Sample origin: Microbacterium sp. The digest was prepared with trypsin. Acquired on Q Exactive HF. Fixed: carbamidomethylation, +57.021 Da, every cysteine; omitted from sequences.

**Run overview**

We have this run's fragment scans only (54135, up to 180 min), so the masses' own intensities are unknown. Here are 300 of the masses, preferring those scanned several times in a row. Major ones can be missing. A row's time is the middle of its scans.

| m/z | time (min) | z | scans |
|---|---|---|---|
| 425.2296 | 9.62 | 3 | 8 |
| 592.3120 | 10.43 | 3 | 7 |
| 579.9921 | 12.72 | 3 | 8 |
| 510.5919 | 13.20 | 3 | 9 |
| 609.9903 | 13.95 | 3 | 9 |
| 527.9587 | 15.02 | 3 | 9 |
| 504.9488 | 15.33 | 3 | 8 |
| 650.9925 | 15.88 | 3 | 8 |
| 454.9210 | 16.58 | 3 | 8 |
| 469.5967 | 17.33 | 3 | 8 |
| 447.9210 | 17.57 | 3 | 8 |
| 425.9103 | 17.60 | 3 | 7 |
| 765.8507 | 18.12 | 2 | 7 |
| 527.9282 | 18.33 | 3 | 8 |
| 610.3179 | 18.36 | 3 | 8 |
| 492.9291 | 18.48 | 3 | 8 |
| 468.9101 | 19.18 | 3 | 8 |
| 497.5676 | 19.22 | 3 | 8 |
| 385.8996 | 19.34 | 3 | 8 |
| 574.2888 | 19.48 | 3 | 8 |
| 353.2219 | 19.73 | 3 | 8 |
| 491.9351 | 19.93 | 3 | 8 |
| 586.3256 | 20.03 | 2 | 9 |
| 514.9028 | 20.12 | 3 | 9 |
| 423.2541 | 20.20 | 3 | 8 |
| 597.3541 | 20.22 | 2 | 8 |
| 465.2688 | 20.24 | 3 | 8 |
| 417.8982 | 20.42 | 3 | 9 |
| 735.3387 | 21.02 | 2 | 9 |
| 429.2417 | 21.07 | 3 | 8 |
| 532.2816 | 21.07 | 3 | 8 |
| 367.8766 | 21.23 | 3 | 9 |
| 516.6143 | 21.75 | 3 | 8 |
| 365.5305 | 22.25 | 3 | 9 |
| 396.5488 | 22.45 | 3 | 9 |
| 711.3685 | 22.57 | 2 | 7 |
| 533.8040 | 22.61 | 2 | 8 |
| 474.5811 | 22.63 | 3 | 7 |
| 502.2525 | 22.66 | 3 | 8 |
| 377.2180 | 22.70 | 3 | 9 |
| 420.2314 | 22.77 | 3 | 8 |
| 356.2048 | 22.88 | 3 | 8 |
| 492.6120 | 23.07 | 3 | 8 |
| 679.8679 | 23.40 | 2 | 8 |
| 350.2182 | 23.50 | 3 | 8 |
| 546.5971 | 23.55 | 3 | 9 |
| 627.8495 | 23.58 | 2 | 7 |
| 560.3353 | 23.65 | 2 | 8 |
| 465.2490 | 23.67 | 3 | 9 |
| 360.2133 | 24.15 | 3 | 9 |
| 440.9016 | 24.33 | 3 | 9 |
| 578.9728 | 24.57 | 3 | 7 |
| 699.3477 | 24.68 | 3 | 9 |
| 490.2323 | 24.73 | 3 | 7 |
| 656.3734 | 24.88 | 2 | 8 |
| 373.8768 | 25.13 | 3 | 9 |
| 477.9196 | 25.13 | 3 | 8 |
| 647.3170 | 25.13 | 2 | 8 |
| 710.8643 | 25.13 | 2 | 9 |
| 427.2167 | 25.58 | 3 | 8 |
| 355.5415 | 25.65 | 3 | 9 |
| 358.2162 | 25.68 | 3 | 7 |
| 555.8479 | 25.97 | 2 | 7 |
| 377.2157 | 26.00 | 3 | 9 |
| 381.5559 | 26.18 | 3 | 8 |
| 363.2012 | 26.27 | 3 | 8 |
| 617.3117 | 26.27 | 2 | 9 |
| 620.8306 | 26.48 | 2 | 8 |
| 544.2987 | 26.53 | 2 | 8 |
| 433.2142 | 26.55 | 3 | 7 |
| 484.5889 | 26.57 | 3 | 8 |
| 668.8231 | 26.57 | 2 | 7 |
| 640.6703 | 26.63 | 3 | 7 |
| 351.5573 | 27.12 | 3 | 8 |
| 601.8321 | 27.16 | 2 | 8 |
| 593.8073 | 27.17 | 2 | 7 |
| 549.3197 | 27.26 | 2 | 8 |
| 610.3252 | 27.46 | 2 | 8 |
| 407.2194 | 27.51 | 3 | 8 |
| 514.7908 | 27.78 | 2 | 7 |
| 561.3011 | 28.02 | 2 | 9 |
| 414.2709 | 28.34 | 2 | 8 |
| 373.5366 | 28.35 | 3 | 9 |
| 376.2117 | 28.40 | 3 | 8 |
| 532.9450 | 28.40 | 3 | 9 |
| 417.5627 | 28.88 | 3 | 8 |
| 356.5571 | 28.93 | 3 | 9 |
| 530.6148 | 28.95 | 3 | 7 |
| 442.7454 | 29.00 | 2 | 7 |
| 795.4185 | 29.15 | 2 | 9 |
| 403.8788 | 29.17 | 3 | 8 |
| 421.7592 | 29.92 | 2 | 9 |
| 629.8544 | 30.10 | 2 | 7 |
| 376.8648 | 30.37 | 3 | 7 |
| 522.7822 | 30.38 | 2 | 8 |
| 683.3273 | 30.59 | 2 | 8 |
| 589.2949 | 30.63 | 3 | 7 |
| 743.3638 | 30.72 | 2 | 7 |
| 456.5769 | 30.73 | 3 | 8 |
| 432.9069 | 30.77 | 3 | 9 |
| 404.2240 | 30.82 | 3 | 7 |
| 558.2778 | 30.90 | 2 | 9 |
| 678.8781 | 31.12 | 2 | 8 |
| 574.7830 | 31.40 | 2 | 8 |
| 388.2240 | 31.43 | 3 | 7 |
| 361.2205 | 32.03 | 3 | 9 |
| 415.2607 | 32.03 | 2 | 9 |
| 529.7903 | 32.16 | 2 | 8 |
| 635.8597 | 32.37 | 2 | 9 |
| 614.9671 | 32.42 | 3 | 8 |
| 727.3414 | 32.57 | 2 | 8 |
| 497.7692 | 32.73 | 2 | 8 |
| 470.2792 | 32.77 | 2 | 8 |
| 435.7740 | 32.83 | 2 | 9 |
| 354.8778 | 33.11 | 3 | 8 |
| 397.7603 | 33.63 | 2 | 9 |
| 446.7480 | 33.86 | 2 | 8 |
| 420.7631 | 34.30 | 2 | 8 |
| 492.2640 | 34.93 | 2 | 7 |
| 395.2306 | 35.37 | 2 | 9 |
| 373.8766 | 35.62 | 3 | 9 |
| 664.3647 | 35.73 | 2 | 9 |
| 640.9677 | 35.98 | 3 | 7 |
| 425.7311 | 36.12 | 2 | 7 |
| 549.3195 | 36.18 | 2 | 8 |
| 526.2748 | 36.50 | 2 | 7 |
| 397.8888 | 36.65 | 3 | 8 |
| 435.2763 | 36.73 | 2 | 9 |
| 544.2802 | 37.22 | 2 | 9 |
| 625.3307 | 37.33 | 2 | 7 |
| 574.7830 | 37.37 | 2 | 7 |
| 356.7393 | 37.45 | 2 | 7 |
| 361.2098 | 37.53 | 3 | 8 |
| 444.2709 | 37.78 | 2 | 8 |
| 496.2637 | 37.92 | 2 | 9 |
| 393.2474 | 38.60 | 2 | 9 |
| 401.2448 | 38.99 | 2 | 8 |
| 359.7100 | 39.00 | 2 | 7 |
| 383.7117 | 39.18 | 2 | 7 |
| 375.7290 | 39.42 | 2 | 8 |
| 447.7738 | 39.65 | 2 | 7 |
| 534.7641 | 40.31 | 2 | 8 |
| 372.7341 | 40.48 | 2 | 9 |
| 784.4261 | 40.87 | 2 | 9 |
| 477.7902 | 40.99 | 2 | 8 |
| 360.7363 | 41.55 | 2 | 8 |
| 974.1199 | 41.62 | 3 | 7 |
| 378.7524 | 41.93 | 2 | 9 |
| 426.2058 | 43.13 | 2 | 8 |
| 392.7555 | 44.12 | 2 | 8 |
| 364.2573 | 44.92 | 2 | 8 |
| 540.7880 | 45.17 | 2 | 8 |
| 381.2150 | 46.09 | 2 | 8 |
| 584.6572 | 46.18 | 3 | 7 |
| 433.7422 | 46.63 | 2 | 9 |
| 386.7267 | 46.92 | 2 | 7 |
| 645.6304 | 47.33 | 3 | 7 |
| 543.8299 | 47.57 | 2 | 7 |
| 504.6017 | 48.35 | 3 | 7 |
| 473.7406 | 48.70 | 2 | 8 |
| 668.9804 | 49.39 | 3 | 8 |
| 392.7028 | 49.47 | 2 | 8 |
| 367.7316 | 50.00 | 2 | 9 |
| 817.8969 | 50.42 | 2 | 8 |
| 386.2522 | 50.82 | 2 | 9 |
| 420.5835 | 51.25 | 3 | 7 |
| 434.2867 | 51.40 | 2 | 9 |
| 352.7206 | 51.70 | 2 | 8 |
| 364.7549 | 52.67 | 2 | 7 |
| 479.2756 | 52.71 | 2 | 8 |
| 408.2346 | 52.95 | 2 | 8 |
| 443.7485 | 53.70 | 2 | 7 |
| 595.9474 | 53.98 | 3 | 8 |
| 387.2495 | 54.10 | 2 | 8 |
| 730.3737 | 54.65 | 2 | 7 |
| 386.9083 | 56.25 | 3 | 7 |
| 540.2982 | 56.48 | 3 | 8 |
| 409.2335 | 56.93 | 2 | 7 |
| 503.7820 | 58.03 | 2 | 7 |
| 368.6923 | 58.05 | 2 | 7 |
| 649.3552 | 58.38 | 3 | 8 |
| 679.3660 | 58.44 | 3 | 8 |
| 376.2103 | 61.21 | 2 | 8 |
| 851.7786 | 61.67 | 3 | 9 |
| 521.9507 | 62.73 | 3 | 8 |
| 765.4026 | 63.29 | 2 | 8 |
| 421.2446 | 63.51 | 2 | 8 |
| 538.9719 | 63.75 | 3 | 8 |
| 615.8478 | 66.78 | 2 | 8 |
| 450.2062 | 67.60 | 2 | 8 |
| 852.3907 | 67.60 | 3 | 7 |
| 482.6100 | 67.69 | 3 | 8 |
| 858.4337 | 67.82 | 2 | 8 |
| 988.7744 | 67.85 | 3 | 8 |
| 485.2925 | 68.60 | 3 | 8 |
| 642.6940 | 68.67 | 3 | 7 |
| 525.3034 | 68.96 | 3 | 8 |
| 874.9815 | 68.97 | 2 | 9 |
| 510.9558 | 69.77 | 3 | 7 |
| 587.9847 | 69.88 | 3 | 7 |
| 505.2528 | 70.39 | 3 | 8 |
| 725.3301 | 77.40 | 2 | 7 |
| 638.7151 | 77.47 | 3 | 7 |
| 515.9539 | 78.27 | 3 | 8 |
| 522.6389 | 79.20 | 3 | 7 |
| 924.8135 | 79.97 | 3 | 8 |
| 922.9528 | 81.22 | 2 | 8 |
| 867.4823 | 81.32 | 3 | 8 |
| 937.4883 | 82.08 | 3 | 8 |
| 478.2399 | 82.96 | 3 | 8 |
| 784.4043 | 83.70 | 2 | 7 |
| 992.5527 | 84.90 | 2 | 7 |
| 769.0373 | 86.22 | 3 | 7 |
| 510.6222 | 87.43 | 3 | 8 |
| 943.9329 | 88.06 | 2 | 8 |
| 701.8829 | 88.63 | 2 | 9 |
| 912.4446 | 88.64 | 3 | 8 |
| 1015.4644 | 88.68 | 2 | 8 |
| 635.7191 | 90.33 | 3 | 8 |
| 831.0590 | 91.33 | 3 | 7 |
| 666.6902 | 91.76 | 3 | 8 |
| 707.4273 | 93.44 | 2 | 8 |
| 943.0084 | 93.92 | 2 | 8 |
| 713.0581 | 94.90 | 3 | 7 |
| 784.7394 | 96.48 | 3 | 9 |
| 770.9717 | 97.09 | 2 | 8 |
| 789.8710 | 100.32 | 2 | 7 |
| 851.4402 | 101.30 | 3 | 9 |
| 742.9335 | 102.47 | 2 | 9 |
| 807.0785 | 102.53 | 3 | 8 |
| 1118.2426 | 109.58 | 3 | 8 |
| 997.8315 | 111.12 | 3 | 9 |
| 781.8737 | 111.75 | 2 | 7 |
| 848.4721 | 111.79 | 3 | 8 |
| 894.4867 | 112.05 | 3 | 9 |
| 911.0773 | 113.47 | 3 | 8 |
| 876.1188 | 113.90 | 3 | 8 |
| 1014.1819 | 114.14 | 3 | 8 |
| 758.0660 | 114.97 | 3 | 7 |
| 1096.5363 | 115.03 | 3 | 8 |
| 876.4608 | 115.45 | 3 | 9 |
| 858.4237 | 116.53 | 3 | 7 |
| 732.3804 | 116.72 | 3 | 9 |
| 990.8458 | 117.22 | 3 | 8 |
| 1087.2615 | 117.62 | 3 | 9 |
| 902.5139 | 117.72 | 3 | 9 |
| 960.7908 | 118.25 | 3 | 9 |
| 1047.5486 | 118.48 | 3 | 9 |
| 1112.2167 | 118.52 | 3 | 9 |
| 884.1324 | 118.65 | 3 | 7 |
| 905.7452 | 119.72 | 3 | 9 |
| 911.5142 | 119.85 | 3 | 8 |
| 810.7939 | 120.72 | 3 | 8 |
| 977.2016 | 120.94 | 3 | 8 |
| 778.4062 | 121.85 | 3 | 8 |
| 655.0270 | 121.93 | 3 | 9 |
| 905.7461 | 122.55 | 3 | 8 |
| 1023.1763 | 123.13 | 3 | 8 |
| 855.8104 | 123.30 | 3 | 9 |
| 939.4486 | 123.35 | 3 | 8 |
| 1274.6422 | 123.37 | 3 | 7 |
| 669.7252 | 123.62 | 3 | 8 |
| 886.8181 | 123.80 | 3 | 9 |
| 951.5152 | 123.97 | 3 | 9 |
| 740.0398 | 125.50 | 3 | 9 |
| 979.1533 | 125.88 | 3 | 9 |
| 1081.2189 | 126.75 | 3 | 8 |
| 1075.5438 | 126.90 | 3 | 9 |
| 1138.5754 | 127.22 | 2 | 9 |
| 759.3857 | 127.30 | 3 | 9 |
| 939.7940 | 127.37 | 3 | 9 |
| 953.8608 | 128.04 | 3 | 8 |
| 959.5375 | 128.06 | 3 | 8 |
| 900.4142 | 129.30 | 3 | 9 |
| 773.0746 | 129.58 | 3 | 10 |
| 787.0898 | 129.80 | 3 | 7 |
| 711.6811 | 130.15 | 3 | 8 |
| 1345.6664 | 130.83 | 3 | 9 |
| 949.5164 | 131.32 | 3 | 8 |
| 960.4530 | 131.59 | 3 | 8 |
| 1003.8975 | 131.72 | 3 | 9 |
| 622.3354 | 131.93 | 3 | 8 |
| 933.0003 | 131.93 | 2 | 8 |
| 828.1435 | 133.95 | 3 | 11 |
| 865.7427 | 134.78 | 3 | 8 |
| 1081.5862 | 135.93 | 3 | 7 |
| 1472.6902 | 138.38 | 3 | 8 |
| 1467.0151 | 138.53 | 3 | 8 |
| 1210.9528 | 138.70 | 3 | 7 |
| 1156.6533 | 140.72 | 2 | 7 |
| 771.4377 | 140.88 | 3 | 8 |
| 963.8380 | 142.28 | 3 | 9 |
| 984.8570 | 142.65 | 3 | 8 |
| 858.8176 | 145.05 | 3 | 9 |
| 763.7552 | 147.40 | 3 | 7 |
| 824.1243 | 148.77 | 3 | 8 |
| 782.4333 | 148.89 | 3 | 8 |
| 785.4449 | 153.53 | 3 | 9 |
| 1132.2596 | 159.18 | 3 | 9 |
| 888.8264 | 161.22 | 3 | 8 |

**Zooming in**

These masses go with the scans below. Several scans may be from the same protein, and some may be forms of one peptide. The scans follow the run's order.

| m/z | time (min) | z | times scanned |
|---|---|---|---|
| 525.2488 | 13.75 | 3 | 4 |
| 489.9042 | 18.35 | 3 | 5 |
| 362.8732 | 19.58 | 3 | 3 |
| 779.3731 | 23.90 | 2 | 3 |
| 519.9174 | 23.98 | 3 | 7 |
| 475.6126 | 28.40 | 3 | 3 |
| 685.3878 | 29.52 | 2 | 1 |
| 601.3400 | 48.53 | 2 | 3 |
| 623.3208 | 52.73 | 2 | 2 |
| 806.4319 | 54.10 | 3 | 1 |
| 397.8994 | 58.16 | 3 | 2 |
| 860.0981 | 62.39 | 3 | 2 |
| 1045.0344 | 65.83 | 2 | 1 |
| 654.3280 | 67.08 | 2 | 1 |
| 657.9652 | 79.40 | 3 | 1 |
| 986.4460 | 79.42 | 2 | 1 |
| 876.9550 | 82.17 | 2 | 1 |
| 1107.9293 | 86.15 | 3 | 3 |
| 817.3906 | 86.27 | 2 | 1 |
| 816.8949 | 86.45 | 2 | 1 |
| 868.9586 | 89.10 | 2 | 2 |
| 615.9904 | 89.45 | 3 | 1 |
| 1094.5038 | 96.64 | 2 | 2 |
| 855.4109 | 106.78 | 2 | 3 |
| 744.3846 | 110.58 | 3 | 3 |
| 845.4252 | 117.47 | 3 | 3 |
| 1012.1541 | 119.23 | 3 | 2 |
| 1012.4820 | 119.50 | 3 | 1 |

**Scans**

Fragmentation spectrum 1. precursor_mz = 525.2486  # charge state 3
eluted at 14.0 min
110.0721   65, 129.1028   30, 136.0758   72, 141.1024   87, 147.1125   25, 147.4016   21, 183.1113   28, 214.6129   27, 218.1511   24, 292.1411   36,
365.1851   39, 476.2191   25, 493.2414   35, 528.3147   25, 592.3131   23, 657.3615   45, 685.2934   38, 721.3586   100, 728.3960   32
Peptide call: GPHYETPAEVQM[Oxidation]AK [firm, 99%]
Fragment annotation:
147.1125,y1
218.1511,y2
365.1851,y3
493.2414,y4
592.3131,y5
721.3586,y6
292.1411,b3
685.2934,b6
129.1028,y1-H2O
476.2191,y4-NH3
528.3147,y5-CH4SO
657.3615,y6-CH4SO
728.3960,y7-CH4SO
110.0721,immonium H
136.0758,immonium Y

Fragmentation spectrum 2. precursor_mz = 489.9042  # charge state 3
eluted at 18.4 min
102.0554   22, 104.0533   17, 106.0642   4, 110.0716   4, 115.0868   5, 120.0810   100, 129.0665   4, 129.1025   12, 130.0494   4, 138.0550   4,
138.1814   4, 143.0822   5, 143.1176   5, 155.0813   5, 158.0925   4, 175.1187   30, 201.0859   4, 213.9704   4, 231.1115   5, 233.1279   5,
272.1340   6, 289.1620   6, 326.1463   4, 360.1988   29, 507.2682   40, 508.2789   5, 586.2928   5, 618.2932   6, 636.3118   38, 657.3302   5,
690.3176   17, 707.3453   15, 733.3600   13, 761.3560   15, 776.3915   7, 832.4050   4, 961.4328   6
Peptide call: FEREQAAEFANR [firm, 99%]
Fragment annotation:
175.1187,y1
289.1620,y2
360.1988,y3
507.2682,y4
636.3118,y5
707.3453,y6
690.3176,b5
761.3560,b6
832.4050,b7
961.4328,b8
158.0925,y1-NH3
272.1340,y2-NH3
618.2932,y5-H2O
733.3600,a6
115.0868,int(AA-CO)
143.0822,int(AA)
201.0859,int(AE)
102.0554,immonium E
120.0810,immonium F

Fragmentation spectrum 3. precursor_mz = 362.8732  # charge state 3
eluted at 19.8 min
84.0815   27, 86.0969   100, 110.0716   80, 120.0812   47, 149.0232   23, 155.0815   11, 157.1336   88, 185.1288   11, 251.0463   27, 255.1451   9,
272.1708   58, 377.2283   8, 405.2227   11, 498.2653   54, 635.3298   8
Peptide call: ALPGLHPEPR [good, 90%]
Fragment annotation:
272.1708,y2
498.2653,y4
635.3298,y5
185.1288,b2
255.1451,y2-NH3
157.1336,a2
155.0815,int(PG)
405.2227,int(PGLH)
86.0969,immonium L/I
110.0716,immonium H

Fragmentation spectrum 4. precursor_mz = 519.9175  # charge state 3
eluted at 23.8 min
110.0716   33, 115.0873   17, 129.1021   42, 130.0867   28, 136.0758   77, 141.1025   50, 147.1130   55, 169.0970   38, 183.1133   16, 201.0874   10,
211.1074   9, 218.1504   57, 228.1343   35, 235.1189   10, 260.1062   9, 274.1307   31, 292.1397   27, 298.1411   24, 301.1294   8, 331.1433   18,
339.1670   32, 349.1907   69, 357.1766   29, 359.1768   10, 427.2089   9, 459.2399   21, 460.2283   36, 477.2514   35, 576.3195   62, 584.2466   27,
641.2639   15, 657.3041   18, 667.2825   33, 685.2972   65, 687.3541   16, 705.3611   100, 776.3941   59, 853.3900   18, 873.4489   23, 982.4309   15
Compared with scan 1, the neutral mass is about 15.99 Da lighter. Recurring here: that scan's b3, b6, y1 and y2. Shifted by that mass: that scan's y3 to 349.1907, y4 to 477.2514, y5 to 576.3195, y6 to 705.3611.
Peptide call: GPHYETPAEVQMAK [firm, 99%]
Fragment annotation:
147.1130,y1
218.1504,y2
349.1907,y3
477.2514,y4
576.3195,y5
705.3611,y6
776.3941,y7
873.4489,y8
292.1397,b3
584.2466,b5
685.2972,b6
853.3900,b8
982.4309,b9
129.1021,y1-H2O
130.0867,y1-NH3
459.2399,y4-H2O
460.2283,y4-NH3
687.3541,y6-H2O
274.1307,b3-H2O
667.2825,b6-H2O
657.3041,a6
141.1025,int(PA-CO)
169.0970,int(PA)
201.0874,int(AE)
228.1343,int(VQ)
235.1189,int(PH)
260.1062,int(QM)
298.1411,int(PAE)
301.1294,int(HY)
331.1433,int(QMA)
339.1670,int(EVQ-H2O)
357.1766,int(EVQ)
359.1768,int(VQM)
110.0716,immonium H
136.0758,immonium Y

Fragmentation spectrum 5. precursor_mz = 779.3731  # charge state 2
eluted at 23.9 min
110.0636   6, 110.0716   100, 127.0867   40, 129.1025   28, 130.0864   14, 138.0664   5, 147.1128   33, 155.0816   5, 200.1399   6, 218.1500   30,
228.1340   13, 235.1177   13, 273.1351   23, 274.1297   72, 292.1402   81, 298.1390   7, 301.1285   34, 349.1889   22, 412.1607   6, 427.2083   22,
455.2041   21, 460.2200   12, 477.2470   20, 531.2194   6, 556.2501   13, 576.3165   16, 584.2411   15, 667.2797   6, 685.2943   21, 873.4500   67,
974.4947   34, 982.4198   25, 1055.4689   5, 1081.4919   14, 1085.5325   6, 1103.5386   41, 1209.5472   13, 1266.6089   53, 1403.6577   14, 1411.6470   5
The same neutral mass as scan 4, at another charge and at about the same time. Shared peaks include scan 4's b6, b9, y1, y2, y3, y4, y5 and y8.
Peptide call: GPHYETPAEVQMAK [firm, 99%]
Fragment annotation:
147.1128,y1
218.1500,y2
349.1889,y3
477.2470,y4
576.3165,y5
873.4500,y8
974.4947,y9
1103.5386,y10
1266.6089,y11
1403.6577,y12
155.0816,b2
292.1402,b3
455.2041,b4
584.2411,b5
685.2943,b6
982.4198,b9
1081.4919,b10
1209.5472,b11
129.1025,y1-H2O
130.0864,y1-NH3
200.1399,y2-H2O
460.2200,y4-NH3
1085.5325,y10-H2O
274.1297,b3-H2O
667.2797,b6-H2O
127.0867,a2
427.2083,a4
556.2501,a5
228.1340,int(VQ)
235.1177,int(PH)
273.1351,int(HY-CO)
298.1390,int(PAE)
301.1285,int(HY)
531.2194,int(HYET)
110.0716,immonium H

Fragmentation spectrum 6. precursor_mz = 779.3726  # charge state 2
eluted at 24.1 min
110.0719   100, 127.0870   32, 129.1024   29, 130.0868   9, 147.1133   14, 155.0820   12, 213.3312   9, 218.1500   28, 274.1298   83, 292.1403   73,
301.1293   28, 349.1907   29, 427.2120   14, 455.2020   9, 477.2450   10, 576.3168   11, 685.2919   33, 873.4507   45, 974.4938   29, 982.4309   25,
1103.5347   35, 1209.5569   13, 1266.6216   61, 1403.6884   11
The same neutral mass as scan 4, at another charge and at about the same time. Recurring here: that scan's b6, b9, y1, y2, y3, y4, y5 and y8.
Peptide call: GPHYETPAEVQMAK [firm, 99%]
Fragment annotation:
147.1133,y1
218.1500,y2
349.1907,y3
477.2450,y4
576.3168,y5
873.4507,y8
974.4938,y9
1103.5347,y10
1266.6216,y11
1403.6884,y12
155.0820,b2
292.1403,b3
455.2020,b4
685.2919,b6
982.4309,b9
1209.5569,b11
129.1024,y1-H2O
130.0868,y1-NH3
274.1298,b3-H2O
127.0870,a2
427.2120,a4
301.1293,int(HY)
110.0719,immonium H

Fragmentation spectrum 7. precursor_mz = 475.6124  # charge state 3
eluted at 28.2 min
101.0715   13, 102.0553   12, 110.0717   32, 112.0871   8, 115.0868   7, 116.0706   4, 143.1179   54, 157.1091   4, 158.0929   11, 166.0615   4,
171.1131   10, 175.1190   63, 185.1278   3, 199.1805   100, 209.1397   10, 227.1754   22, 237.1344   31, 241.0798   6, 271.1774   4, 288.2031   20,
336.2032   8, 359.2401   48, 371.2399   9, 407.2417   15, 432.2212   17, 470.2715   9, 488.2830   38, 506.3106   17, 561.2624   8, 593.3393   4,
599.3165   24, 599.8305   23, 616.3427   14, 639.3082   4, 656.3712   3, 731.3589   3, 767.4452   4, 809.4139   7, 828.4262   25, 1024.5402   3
Peptide call: IILTRPAVEAGER [firm, 99%]
Fragment annotation:
175.1190,y1
432.2212,y4
561.2624,y5
828.4262,y8
599.8305,y11++
656.3712,y12++
227.1754,b2
157.1091,y1-H2O
158.0929,y1-NH3
199.1805,a2
371.2399,int(LTR)
102.0553,immonium E
112.0871,immonium R-NH3
Another precursor seems to contribute: GLVHVSTDQEALR [z=3] - b2 171.1131, y2 288.2031, y3 359.2401, b4 407.2417, y4 488.2830, b5 506.3106, b6 593.3393, y5 616.3427, b8 809.4139

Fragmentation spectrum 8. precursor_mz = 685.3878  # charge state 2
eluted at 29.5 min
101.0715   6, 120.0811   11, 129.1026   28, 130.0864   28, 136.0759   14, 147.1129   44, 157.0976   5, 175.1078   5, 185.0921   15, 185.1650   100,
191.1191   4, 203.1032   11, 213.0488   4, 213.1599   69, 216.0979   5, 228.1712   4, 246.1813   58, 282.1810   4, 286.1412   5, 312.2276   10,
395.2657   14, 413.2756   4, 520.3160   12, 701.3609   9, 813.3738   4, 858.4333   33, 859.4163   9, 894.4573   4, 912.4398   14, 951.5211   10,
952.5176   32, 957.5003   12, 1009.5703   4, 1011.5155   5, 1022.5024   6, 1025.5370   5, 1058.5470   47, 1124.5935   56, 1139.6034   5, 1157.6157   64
Peptide call: VIVTVPREDDVK [tentative, 50%]; or VLVTVPREDDVK [tentative, 50%]
I/L variants: identical fragment masses.
Fragment annotation, taking the likeliest candidate:
147.1129,y1
246.1813,y2
858.4333,y7
957.5003,y8
1058.5470,y9
1157.6157,y10
213.1599,b2
312.2276,b3
413.2756,b4
1009.5703,b9
1124.5935,b10
129.1026,y1-H2O
130.0864,y1-NH3
228.1712,y2-H2O
1139.6034,y10-H2O
395.2657,b4-H2O
185.1650,a2

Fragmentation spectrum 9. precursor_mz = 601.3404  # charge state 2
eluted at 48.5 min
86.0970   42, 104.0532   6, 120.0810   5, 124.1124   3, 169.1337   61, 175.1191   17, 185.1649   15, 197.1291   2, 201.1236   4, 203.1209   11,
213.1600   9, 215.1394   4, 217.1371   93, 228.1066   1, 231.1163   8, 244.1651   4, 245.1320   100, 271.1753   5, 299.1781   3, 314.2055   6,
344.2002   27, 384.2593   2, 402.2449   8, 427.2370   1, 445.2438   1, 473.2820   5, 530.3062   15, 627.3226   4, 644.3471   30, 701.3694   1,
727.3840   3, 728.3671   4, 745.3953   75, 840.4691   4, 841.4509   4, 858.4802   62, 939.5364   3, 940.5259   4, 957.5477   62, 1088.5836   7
Peptide call: IMVLTNGAGGIR [firm, 99%]
Fragment annotation:
175.1191,y1
402.2449,y4
473.2820,y5
530.3062,y6
644.3471,y7
745.3953,y8
858.4802,y9
957.5477,y10
1088.5836,y11
245.1320,b2
344.2002,b3
271.1753,y2-NH3
627.3226,y7-NH3
727.3840,y8-H2O
728.3671,y8-NH3
840.4691,y9-H2O
841.4509,y9-NH3
939.5364,y10-H2O
940.5259,y10-NH3
217.1371,a2
185.1649,int(VL-CO)
197.1291,int(LT-H2O)
203.1209,int(MV-CO)
213.1600,int(VL)
215.1394,int(LT)
231.1163,int(MV)
314.2055,int(VLT)
86.0970,immonium L/I
104.0532,immonium M

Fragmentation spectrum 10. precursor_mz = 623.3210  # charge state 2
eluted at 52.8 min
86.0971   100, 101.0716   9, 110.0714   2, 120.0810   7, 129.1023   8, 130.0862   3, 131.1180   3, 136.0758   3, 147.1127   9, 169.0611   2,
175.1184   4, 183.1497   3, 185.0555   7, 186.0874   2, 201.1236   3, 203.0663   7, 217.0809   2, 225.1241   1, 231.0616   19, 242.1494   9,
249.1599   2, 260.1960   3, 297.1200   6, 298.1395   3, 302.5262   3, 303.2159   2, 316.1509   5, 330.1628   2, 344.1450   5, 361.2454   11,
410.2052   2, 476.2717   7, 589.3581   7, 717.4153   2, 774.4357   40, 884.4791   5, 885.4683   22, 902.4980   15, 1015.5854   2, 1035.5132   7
Peptide call: DDIQGQLDTLK [firm, 99%]
Fragment annotation:
147.1127,y1
260.1960,y2
361.2454,y3
476.2717,y4
589.3581,y5
717.4153,y6
774.4357,y7
902.4980,y8
1015.5854,y9
231.0616,b2
344.1450,b3
129.1023,y1-H2O
130.0862,y1-NH3
884.4791,y8-H2O
885.4683,y8-NH3
203.0663,a2
316.1509,a3
186.0874,int(QG)
217.0809,int(DT)
242.1494,int(IQ)
86.0971,immonium L/I
101.0716,immonium Q

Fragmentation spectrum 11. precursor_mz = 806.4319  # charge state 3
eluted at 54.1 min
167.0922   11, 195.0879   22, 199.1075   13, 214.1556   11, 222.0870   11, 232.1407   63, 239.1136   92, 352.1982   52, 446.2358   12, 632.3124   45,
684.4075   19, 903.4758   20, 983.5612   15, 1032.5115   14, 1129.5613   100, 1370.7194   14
Peptide call: THLVHDKLELTPEGTIWVDGR as its M+1 isotope [good, 90%]
Fragment annotation:
232.1407,y2
446.2358,y4
632.3124,y5
903.4758,y8
1032.5115,y9
1129.5613,y10
239.1136,b2
352.1982,b3
199.1075,int(TP)

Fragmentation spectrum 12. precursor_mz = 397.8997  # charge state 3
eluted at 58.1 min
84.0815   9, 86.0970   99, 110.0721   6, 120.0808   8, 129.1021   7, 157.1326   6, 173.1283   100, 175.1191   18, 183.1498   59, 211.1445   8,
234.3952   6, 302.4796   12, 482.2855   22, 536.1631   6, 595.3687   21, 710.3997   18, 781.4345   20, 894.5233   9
Peptide call: SLPLADLGHLR [firm, 99%]
Fragment annotation:
175.1191,y1
482.2855,y4
595.3687,y5
781.4345,y7
894.5233,y8
173.1283,a2
183.1498,int(LP-CO)
211.1445,int(LP)
86.0970,immonium L/I
110.0721,immonium H

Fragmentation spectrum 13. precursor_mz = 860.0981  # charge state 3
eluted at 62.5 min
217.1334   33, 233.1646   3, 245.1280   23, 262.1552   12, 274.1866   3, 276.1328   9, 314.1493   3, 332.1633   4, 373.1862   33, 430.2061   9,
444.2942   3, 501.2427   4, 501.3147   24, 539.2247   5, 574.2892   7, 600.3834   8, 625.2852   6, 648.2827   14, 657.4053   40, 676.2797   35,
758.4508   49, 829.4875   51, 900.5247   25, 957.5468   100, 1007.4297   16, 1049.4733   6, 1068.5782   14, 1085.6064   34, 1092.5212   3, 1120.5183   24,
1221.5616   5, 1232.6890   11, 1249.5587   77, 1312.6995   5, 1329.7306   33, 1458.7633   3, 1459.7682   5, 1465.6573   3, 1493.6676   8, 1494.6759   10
Peptide call: AESHNHPSFIEPFQGAATGVGGIVR [firm, 99%]
Fragment annotation:
274.1866,y2
444.2942,y4
501.3147,y5
600.3834,y6
657.4053,y7
758.4508,y8
829.4875,y9
900.5247,y10
957.5468,y11
1085.6064,y12
1232.6890,y13
1329.7306,y14
1458.7633,y15
539.2247,b5
676.2797,b6
1007.4297,b9
1120.5183,b10
1249.5587,b11
625.2852,b11++
1493.6676,b13
1068.5782,y12-NH3
1312.6995,y14-NH3
648.2827,a6
1092.5212,a10
1221.5616,a11
217.1334,int(PF-CO)
245.1280,int(PF)
276.1328,int(FQ)
314.1493,int(PSF-H2O)
332.1633,int(PSF)
373.1862,int(PFQ)
430.2061,int(PFQG)
501.2427,int(PFQGA)
574.2892,int(PSFIE)
1494.6759,b13 M+1

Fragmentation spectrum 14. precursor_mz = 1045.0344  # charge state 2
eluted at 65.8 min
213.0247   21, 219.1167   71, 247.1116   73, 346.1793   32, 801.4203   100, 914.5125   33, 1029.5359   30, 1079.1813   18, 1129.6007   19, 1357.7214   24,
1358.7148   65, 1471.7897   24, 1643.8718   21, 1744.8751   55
Peptide call: M[Oxidation]VVTGDITQVDLPQGSSGLR [good, 90%]
Fragment annotation:
801.4203,y8
914.5125,y9
1029.5359,y10
1357.7214,y13
247.1116,b2
346.1793,b3
1744.8751,b17
219.1167,a2

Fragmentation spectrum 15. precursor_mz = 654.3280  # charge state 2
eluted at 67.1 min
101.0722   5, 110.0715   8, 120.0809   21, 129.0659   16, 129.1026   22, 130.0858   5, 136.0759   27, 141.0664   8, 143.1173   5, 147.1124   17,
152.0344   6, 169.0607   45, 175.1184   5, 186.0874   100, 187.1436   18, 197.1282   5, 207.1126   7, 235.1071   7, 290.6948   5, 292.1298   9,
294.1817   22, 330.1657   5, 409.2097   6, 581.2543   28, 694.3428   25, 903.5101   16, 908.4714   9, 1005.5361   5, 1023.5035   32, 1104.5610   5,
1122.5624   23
Peptide call: GQVDTLLGDDFK [firm, 99%]
Fragment annotation:
147.1124,y1
294.1817,y2
409.2097,y3
581.2543,y5
694.3428,y6
908.4714,y8
1023.5035,y9
1122.5624,y10
186.0874,b2
129.1026,y1-H2O
130.0858,y1-NH3
1104.5610,y10-H2O
169.0607,b2-NH3
330.1657,int(DTL)
101.0722,immonium Q
120.0809,immonium F

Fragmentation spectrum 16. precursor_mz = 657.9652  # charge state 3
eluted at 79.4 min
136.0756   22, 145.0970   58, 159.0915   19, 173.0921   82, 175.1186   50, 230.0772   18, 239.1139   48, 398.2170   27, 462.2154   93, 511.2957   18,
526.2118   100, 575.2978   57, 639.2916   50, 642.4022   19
Peptide call: TAVDGINDMSESLLGM[Oxidation]M[Oxidation]R [tentative, 60%]
Fragment annotation:
175.1186,y1
526.2118,y4
639.2916,y5
173.0921,b2
462.2154,y4-CH4SO
575.2978,y5-CH4SO
145.0970,a2
230.0772,int(ND)

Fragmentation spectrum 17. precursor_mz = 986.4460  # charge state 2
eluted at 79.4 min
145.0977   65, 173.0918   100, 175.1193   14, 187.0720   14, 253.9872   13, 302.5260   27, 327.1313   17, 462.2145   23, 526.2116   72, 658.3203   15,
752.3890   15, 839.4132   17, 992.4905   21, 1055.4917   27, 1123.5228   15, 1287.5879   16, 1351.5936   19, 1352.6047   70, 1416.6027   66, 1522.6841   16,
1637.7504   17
Peptide call: TAVDGINDMSESLLGM[Oxidation]M[Oxidation]R [good, 90%]
Fragment annotation:
175.1193,y1
526.2116,y4
752.3890,y6
839.4132,y7
1055.4917,y9
173.0918,b2
462.2145,y4-CH4SO
1351.5936,y12-CH4SO
145.0977,a2

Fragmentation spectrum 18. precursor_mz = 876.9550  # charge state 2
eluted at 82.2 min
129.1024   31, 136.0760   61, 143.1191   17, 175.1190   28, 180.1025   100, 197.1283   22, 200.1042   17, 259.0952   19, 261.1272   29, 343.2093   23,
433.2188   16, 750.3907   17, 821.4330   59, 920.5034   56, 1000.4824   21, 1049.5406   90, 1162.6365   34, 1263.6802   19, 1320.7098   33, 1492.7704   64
Peptide call: LM[Oxidation]ATGTIEVAPLAYMR [firm, 99%]
Fragment annotation:
175.1190,y1
750.3907,y6
821.4330,y7
920.5034,y8
1049.5406,y9
1162.6365,y10
1263.6802,y11
1320.7098,y12
1492.7704,y14
261.1272,b2
433.2188,b4
197.1283,b2-CH4SO
136.0760,immonium Y

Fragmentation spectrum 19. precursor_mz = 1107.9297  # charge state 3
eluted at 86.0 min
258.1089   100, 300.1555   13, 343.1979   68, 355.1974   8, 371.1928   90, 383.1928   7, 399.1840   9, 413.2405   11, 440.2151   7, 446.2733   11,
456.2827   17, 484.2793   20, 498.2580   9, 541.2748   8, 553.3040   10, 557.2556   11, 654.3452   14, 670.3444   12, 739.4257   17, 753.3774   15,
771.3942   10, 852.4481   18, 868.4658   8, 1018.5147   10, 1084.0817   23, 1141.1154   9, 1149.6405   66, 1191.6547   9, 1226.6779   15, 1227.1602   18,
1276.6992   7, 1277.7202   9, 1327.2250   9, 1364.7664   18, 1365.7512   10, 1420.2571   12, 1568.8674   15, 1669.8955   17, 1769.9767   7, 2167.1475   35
Peptide call: AADIIGETVATIPATEVTGFSKPALEGHVGTLR [good, 90%]
Fragment annotation:
446.2733,y4
739.4257,y7
868.4658,y8
1149.6405,y11
1277.7202,y12
1364.7664,y13
1568.8674,y15
1669.8955,y16
2167.1475,y21
1084.0817,y21++
1226.6779,y24++
258.1089,b3
371.1928,b4
484.2793,b5
670.3444,b7
771.3942,b8
753.3774,b8-H2O
852.4481,b9-H2O
343.1979,a4
456.2827,a5
300.1555,int(ADI)
413.2405,int(ADII)
498.2580,int(PATEV)

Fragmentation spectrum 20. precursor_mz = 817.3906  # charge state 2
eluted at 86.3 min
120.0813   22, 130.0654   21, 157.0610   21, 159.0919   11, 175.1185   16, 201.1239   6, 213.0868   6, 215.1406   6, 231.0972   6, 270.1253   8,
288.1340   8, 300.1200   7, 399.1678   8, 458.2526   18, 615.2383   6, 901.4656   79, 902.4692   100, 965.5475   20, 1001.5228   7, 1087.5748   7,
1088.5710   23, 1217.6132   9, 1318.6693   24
Peptide call: EWTESVPAFQ[Deamidated]PWR [good, 90%]
Fragment annotation:
175.1185,y1
458.2526,y3
902.4692,y7
1001.5228,y8
1088.5710,y9
1217.6132,y10
1318.6693,y11
399.1678,b3-H2O
615.2383,b5-H2O
288.1340,a2
120.0813,immonium F
159.0919,immonium W

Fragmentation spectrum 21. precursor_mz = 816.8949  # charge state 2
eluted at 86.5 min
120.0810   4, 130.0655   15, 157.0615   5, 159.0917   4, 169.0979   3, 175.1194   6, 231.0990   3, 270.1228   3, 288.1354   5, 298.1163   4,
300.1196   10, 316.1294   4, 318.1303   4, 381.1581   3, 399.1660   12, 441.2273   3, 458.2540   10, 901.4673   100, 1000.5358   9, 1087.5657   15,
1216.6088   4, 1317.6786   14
Compared with scan 20, the neutral mass is about 0.99 Da lighter. Recurring here: that scan's y1 and y3. Moved by the same mass: that scan's y7 to 901.4673, y8 to 1000.5358, y9 to 1087.5657, y10 to 1216.6088.
Peptide call: EWTESVPAFQPWR [firm, 99%]
Fragment annotation:
175.1194,y1
458.2540,y3
901.4673,y7
1000.5358,y8
1087.5657,y9
1216.6088,y10
316.1294,b2
441.2273,y3-NH3
298.1163,b2-H2O
399.1660,b3-H2O
288.1354,a2
169.0979,int(PA)
231.0990,int(TE)
300.1196,int(TES-H2O)
318.1303,int(TES)
120.0810,immonium F
159.0917,immonium W

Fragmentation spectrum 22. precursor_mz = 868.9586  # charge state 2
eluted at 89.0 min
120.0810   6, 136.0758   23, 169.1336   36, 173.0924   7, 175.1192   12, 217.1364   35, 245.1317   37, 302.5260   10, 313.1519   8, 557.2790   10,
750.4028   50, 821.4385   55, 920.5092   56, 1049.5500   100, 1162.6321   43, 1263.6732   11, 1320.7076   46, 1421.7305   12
Against scan 18, this peptide measures about 15.99 Da lighter. Recurring here: that scan's y1, y6, y7, y8, y9, y10, y11 and y12. Shifted by that mass: that scan's b2 to 245.1317.
Peptide call: LMATGTIEVAPLAYMR [firm, 99%]
Fragment annotation:
175.1192,y1
750.4028,y6
821.4385,y7
920.5092,y8
1049.5500,y9
1162.6321,y10
1263.6732,y11
1320.7076,y12
1421.7305,y13
245.1317,b2
557.2790,b6-H2O
217.1364,a2
173.0924,int(AT)
136.0758,immonium Y

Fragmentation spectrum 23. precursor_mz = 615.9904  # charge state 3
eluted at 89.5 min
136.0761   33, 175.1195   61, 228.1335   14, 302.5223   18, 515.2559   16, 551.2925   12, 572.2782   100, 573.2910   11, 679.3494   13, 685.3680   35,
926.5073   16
Peptide call: IYADGVAMVQLLGPQDR [good, 90%]
Fragment annotation:
175.1195,y1
515.2559,y4
572.2782,y5
685.3680,y6
926.5073,y8
228.1335,int(VQ)
136.0761,immonium Y

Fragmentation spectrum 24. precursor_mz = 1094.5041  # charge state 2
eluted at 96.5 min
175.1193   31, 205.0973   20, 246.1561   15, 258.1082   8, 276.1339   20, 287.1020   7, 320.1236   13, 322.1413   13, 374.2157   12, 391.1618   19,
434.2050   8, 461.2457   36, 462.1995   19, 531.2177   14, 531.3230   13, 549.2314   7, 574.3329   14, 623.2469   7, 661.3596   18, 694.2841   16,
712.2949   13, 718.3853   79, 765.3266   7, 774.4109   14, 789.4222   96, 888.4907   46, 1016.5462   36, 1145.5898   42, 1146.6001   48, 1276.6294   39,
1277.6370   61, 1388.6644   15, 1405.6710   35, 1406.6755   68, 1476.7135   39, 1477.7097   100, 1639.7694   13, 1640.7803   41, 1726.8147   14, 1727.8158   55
Peptide call: ADFGASYAEMEQVAGSLSQAR [firm, 99%]
Fragment annotation:
175.1193,y1
246.1561,y2
374.2157,y3
461.2457,y4
574.3329,y5
661.3596,y6
718.3853,y7
789.4222,y8
888.4907,y9
1016.5462,y10
1145.5898,y11
1276.6294,y12
1405.6710,y13
1476.7135,y14
1639.7694,y15
1726.8147,y16
391.1618,b4
462.1995,b5
549.2314,b6
712.2949,b7
531.2177,b6-H2O
694.2841,b7-H2O
765.3266,b8-H2O
434.2050,a5
205.0973,int(FG)
258.1082,int(EQ)
276.1339,int(FGA)
320.1236,int(DFG)
322.1413,int(ASY)
1146.6001,y11 M+1

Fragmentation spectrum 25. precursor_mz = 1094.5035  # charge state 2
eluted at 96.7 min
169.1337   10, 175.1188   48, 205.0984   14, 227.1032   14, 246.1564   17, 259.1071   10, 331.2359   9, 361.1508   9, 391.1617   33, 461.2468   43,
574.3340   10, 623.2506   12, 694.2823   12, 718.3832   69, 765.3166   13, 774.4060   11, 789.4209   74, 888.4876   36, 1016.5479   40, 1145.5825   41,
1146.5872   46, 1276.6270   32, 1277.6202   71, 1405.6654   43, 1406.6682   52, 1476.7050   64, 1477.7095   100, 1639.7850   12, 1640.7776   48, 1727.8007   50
Same precursor as scan 24 and at about the same time. The peaks in common include scan 24's y8, y9, y10, y11, y12, y13, y14 and y15.
Peptide call: ADFGASYAEMEQVAGSLSQAR [firm, 99%]
Fragment annotation:
175.1188,y1
246.1564,y2
461.2468,y4
574.3340,y5
718.3832,y7
789.4209,y8
888.4876,y9
1016.5479,y10
1145.5825,y11
1276.6270,y12
1405.6654,y13
1476.7050,y14
1639.7850,y15
391.1617,b4
694.2823,b7-H2O
765.3166,b8-H2O
205.0984,int(FG)
1146.5872,y11 M+1
1406.6682,y13 M+1
1477.7095,y14 M+1

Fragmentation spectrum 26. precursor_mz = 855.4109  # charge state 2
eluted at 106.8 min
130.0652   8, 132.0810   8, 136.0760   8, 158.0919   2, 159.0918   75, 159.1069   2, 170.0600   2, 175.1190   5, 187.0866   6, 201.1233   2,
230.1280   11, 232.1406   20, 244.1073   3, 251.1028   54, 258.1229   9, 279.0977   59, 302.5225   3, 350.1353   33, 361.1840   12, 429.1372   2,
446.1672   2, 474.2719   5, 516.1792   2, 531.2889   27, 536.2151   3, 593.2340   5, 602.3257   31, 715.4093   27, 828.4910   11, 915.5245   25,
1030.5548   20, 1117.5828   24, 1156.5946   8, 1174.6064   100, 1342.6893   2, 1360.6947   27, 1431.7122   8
Peptide call: DYAWGSDSLLAGLEGR [firm, 99%]
Fragment annotation:
175.1190,y1
232.1406,y2
361.1840,y3
474.2719,y4
531.2889,y5
602.3257,y6
715.4093,y7
828.4910,y8
915.5245,y9
1030.5548,y10
1117.5828,y11
1174.6064,y12
1360.6947,y13
1431.7122,y14
279.0977,b2
350.1353,b3
536.2151,b4
593.2340,b5
158.0919,y1-NH3
1156.5946,y12-H2O
1342.6893,y13-H2O
251.1028,a2
201.1233,int(SL)
230.1280,int(AW-CO)
244.1073,int(WG)
258.1229,int(AW)
446.1672,int(WGSD)
136.0760,immonium Y
159.0918,immonium W

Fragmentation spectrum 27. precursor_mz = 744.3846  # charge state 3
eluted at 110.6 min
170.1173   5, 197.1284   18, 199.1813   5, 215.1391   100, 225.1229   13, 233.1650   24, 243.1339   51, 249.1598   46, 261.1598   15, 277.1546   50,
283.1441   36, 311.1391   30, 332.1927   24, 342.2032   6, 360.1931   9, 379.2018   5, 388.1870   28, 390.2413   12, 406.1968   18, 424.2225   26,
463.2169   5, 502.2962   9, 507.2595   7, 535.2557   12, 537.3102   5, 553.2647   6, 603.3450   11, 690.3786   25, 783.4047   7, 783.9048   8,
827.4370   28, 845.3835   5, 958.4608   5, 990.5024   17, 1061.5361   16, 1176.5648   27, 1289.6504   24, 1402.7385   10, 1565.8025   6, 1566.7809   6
Peptide call: ELYFIYLLDAYHSTGIGQK [firm, 99%]
Fragment annotation:
332.1927,y3
502.2962,y5
603.3450,y6
690.3786,y7
827.4370,y8
990.5024,y9
1061.5361,y10
1176.5648,y11
1289.6504,y12
1402.7385,y13
1565.8025,y14
783.4047,y14++
243.1339,b2
406.1968,b3
553.2647,b4
225.1229,b2-H2O
388.1870,b3-H2O
535.2557,b4-H2O
215.1391,a2
233.1650,int(FI-CO)
249.1598,int(LY-CO)
261.1598,int(FI)
277.1546,int(LY)
283.1441,int(YF-CO)
311.1391,int(YF)
342.2032,int(LLD)
390.2413,int(IYL)
424.2225,int(LYF)
463.2169,int(LDAY)
537.3102,int(LYFI)
783.9048,y14++ M+1

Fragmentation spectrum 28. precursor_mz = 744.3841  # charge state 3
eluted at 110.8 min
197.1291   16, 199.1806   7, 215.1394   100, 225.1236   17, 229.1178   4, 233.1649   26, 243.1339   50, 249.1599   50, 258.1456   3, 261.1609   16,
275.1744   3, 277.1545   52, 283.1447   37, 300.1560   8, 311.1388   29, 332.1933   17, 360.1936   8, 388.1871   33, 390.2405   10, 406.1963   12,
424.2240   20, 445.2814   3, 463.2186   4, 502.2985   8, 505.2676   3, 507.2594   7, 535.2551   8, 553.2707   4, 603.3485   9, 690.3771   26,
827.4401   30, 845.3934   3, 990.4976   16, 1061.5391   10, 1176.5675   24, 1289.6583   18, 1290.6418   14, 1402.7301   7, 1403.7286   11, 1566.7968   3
The same precursor as scan 27 and at about the same time. The peaks in common include scan 27's y6, y7, y8, y9, y10, y11, y12 and y13.
Peptide call: ELYFIYLLDAYHSTGIGQK [firm, 99%]
Fragment annotation:
275.1744,y2
332.1933,y3
445.2814,y4
502.2985,y5
603.3485,y6
690.3771,y7
827.4401,y8
990.4976,y9
1061.5391,y10
1176.5675,y11
1289.6583,y12
1402.7301,y13
243.1339,b2
406.1963,b3
553.2707,b4
258.1456,y2-NH3
225.1236,b2-H2O
388.1871,b3-H2O
535.2551,b4-H2O
215.1394,a2
229.1178,int(LD)
233.1649,int(FI-CO)
249.1599,int(LY-CO)
261.1609,int(FI)
277.1545,int(LY)
283.1447,int(YF-CO)
300.1560,int(LDA)
311.1388,int(YF)
390.2405,int(IYL)
424.2240,int(LYF)
463.2186,int(LDAY)
505.2676,int(YLLD)
1403.7286,y13 M+1

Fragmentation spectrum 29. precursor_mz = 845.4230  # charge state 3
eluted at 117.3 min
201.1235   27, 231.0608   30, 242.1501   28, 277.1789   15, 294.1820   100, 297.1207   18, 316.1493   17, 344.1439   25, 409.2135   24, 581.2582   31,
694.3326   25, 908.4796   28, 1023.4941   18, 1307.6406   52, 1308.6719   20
Compared with scan 15, the neutral mass is about 1226.61 Da heavier. Shared peaks include that scan's y2, y3, y5, y6, y8 and y9.
Peptide call: DDIQGQLDTLKGQVDTLLGDDFK [good, 90%]
Fragment annotation:
294.1820,y2
409.2135,y3
581.2582,y5
694.3326,y6
908.4796,y8
1023.4941,y9
1307.6406,y12
231.0608,b2
344.1439,b3
316.1493,a3
242.1501,int(IQ)

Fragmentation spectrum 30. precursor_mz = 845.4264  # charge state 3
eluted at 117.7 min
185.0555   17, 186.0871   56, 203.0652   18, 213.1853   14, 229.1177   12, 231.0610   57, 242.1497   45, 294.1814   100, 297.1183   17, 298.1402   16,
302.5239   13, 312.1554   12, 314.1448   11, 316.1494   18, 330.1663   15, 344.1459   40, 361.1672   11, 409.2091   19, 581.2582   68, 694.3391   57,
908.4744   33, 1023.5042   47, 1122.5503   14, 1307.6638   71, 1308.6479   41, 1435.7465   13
Same precursor as scan 29 and at about the same time. Shared peaks include scan 29's b3, y2, y3, y5, y6, y8, y9 and y12.
Peptide call: DDIQGQLDTLKGQVDTLLGDDFK [firm, 99%]
Fragment annotation:
294.1814,y2
409.2091,y3
581.2582,y5
694.3391,y6
908.4744,y8
1023.5042,y9
1307.6638,y12
1435.7465,y13
231.0610,b2
344.1459,b3
203.0652,a2
316.1494,a3
186.0871,int(QG)
229.1177,int(DI)
242.1497,int(IQ)
312.1554,int(LDT-H2O)
314.1448,int(QGQ)
330.1663,int(LDT)

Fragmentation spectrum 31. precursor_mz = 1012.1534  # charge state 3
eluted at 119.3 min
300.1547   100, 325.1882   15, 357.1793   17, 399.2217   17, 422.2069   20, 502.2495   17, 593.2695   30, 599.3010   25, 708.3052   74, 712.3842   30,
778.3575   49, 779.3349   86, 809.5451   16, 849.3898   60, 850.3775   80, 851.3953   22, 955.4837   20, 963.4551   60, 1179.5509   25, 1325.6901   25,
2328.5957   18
Peptide call: GELVEAIQDLGAAGISCATSELAANGNSGMK [good, 90%]
Fragment annotation:
422.2069,y4
593.2695,y6
778.3575,y8
849.3898,y9
300.1547,b3
399.2217,b4
599.3010,b6
712.3842,b7
955.4837,b9

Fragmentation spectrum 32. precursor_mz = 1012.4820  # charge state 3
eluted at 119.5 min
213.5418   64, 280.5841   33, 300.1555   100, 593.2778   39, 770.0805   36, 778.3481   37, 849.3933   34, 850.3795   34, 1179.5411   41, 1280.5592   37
Peptide call: no reliable match

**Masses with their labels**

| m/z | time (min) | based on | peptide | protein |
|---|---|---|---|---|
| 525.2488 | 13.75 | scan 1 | GPHYETPAEVQM[Oxidation]AK | Purine-nucleoside phosphorylase (A0ACD4BA13) |
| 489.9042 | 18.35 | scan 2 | FEREQAAEFANR | PhoH-like protein (A0A4Y4B337) |
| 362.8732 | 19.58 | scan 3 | ALPGLHPEPR | - |
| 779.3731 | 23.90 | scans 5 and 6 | GPHYETPAEVQMAK | Purine-nucleoside phosphorylase (A0ACD4BA13) |
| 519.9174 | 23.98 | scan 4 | GPHYETPAEVQMAK | Purine-nucleoside phosphorylase (A0ACD4BA13) |
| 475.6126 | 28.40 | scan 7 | IILTRPAVEAGER | PhoH-like protein (A0A4Y4B337) |
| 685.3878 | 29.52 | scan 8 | VIVTVPREDDVK (I or L uncertain) | purL |
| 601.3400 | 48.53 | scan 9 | IMVLTNGAGGIR | Purine-nucleoside phosphorylase (A0ACD4BA13) |
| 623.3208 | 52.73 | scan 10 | DDIQGQLDTLK | WXG100 family type VII secretion target (A0A4Y4B7P8) |
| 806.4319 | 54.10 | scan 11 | THLVHDKLELTPEGTIWVDGR as its M+1 isotope | trxB |
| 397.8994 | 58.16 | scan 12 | SLPLADLGHLR | - |
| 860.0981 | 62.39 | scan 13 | AESHNHPSFIEPFQGAATGVGGIVR | purL |
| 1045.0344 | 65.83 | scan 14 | M[Oxidation]VVTGDITQVDLPQGSSGLR | PhoH-like protein (A0A4Y4B337) |
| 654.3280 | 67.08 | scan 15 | GQVDTLLGDDFK | WXG100 family type VII secretion target (A0A4Y4B7P8) |
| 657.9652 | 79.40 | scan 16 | TAVDGINDMSESLLGM[Oxidation]M[Oxidation]R (uncertain) | WXG100 family type VII secretion target (A0A4Y4B7P8), if the peptide is right |
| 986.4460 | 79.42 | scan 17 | TAVDGINDMSESLLGM[Oxidation]M[Oxidation]R | WXG100 family type VII secretion target (A0A4Y4B7P8) |
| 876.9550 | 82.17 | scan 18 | LM[Oxidation]ATGTIEVAPLAYMR | PhoH-like protein (A0A4Y4B337) |
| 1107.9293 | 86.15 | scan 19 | AADIIGETVATIPATEVTGFSKPALEGHVGTLR | Purine-nucleoside phosphorylase (A0ACD4BA13) |
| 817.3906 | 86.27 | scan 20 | EWTESVPAFQ[Deamidated]PWR | - |
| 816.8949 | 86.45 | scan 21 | EWTESVPAFQPWR | - |
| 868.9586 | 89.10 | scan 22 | LMATGTIEVAPLAYMR | PhoH-like protein (A0A4Y4B337) |
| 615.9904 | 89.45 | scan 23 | IYADGVAMVQLLGPQDR | PhoH-like protein (A0A4Y4B337) |
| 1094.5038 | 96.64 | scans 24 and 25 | ADFGASYAEMEQVAGSLSQAR | WXG100 family type VII secretion target (A0A4Y4B7P8) |
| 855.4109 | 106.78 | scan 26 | DYAWGSDSLLAGLEGR | - |
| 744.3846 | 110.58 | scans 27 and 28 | ELYFIYLLDAYHSTGIGQK | - |
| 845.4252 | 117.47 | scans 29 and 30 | DDIQGQLDTLKGQVDTLLGDDFK | WXG100 family type VII secretion target (A0A4Y4B7P8) |
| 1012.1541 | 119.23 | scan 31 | GELVEAIQDLGAAGISCATSELAANGNSGMK | purL |
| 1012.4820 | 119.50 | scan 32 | no label | - |

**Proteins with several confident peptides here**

- Scans 1, 4, 5, 6, 9 and 19: 3 peptides of Purine-nucleoside phosphorylase (NMQ05_06340, A0ACD4BA13, Microbacterium maritypicum). These scans cover residues 49-81, 123-134 and 194-207 of its 277 residues.
- Scans 2, 7, 14, 18, 22 and 23: 5 peptides of PhoH-like protein (F6W70_09560, A0A4Y4B337, Microbacterium maritypicum). These scans cover residues 23-39, 175-187, 222-237, 272-291 and 338-349 of its 370 residues.
- Scans 8, 13 and 31: 3 peptides of Phosphoribosylformylglycinamidine synthase subunit PurL (purL, A0AAJ5VBL7, Microbacterium maritypicum). These scans cover residues 113-137, 282-312 and 706-717 of its 776 residues.
- Scans 10, 15, 17, 24, 25, 29 and 30: 5 peptides of WXG100 family type VII secretion target (MLI01_16300, A0A4Y4B7P8, Microbacterium maritypicum). These scans cover residues 2-45 and 66-83 of its 95 residues. Scan 16 may belong here too.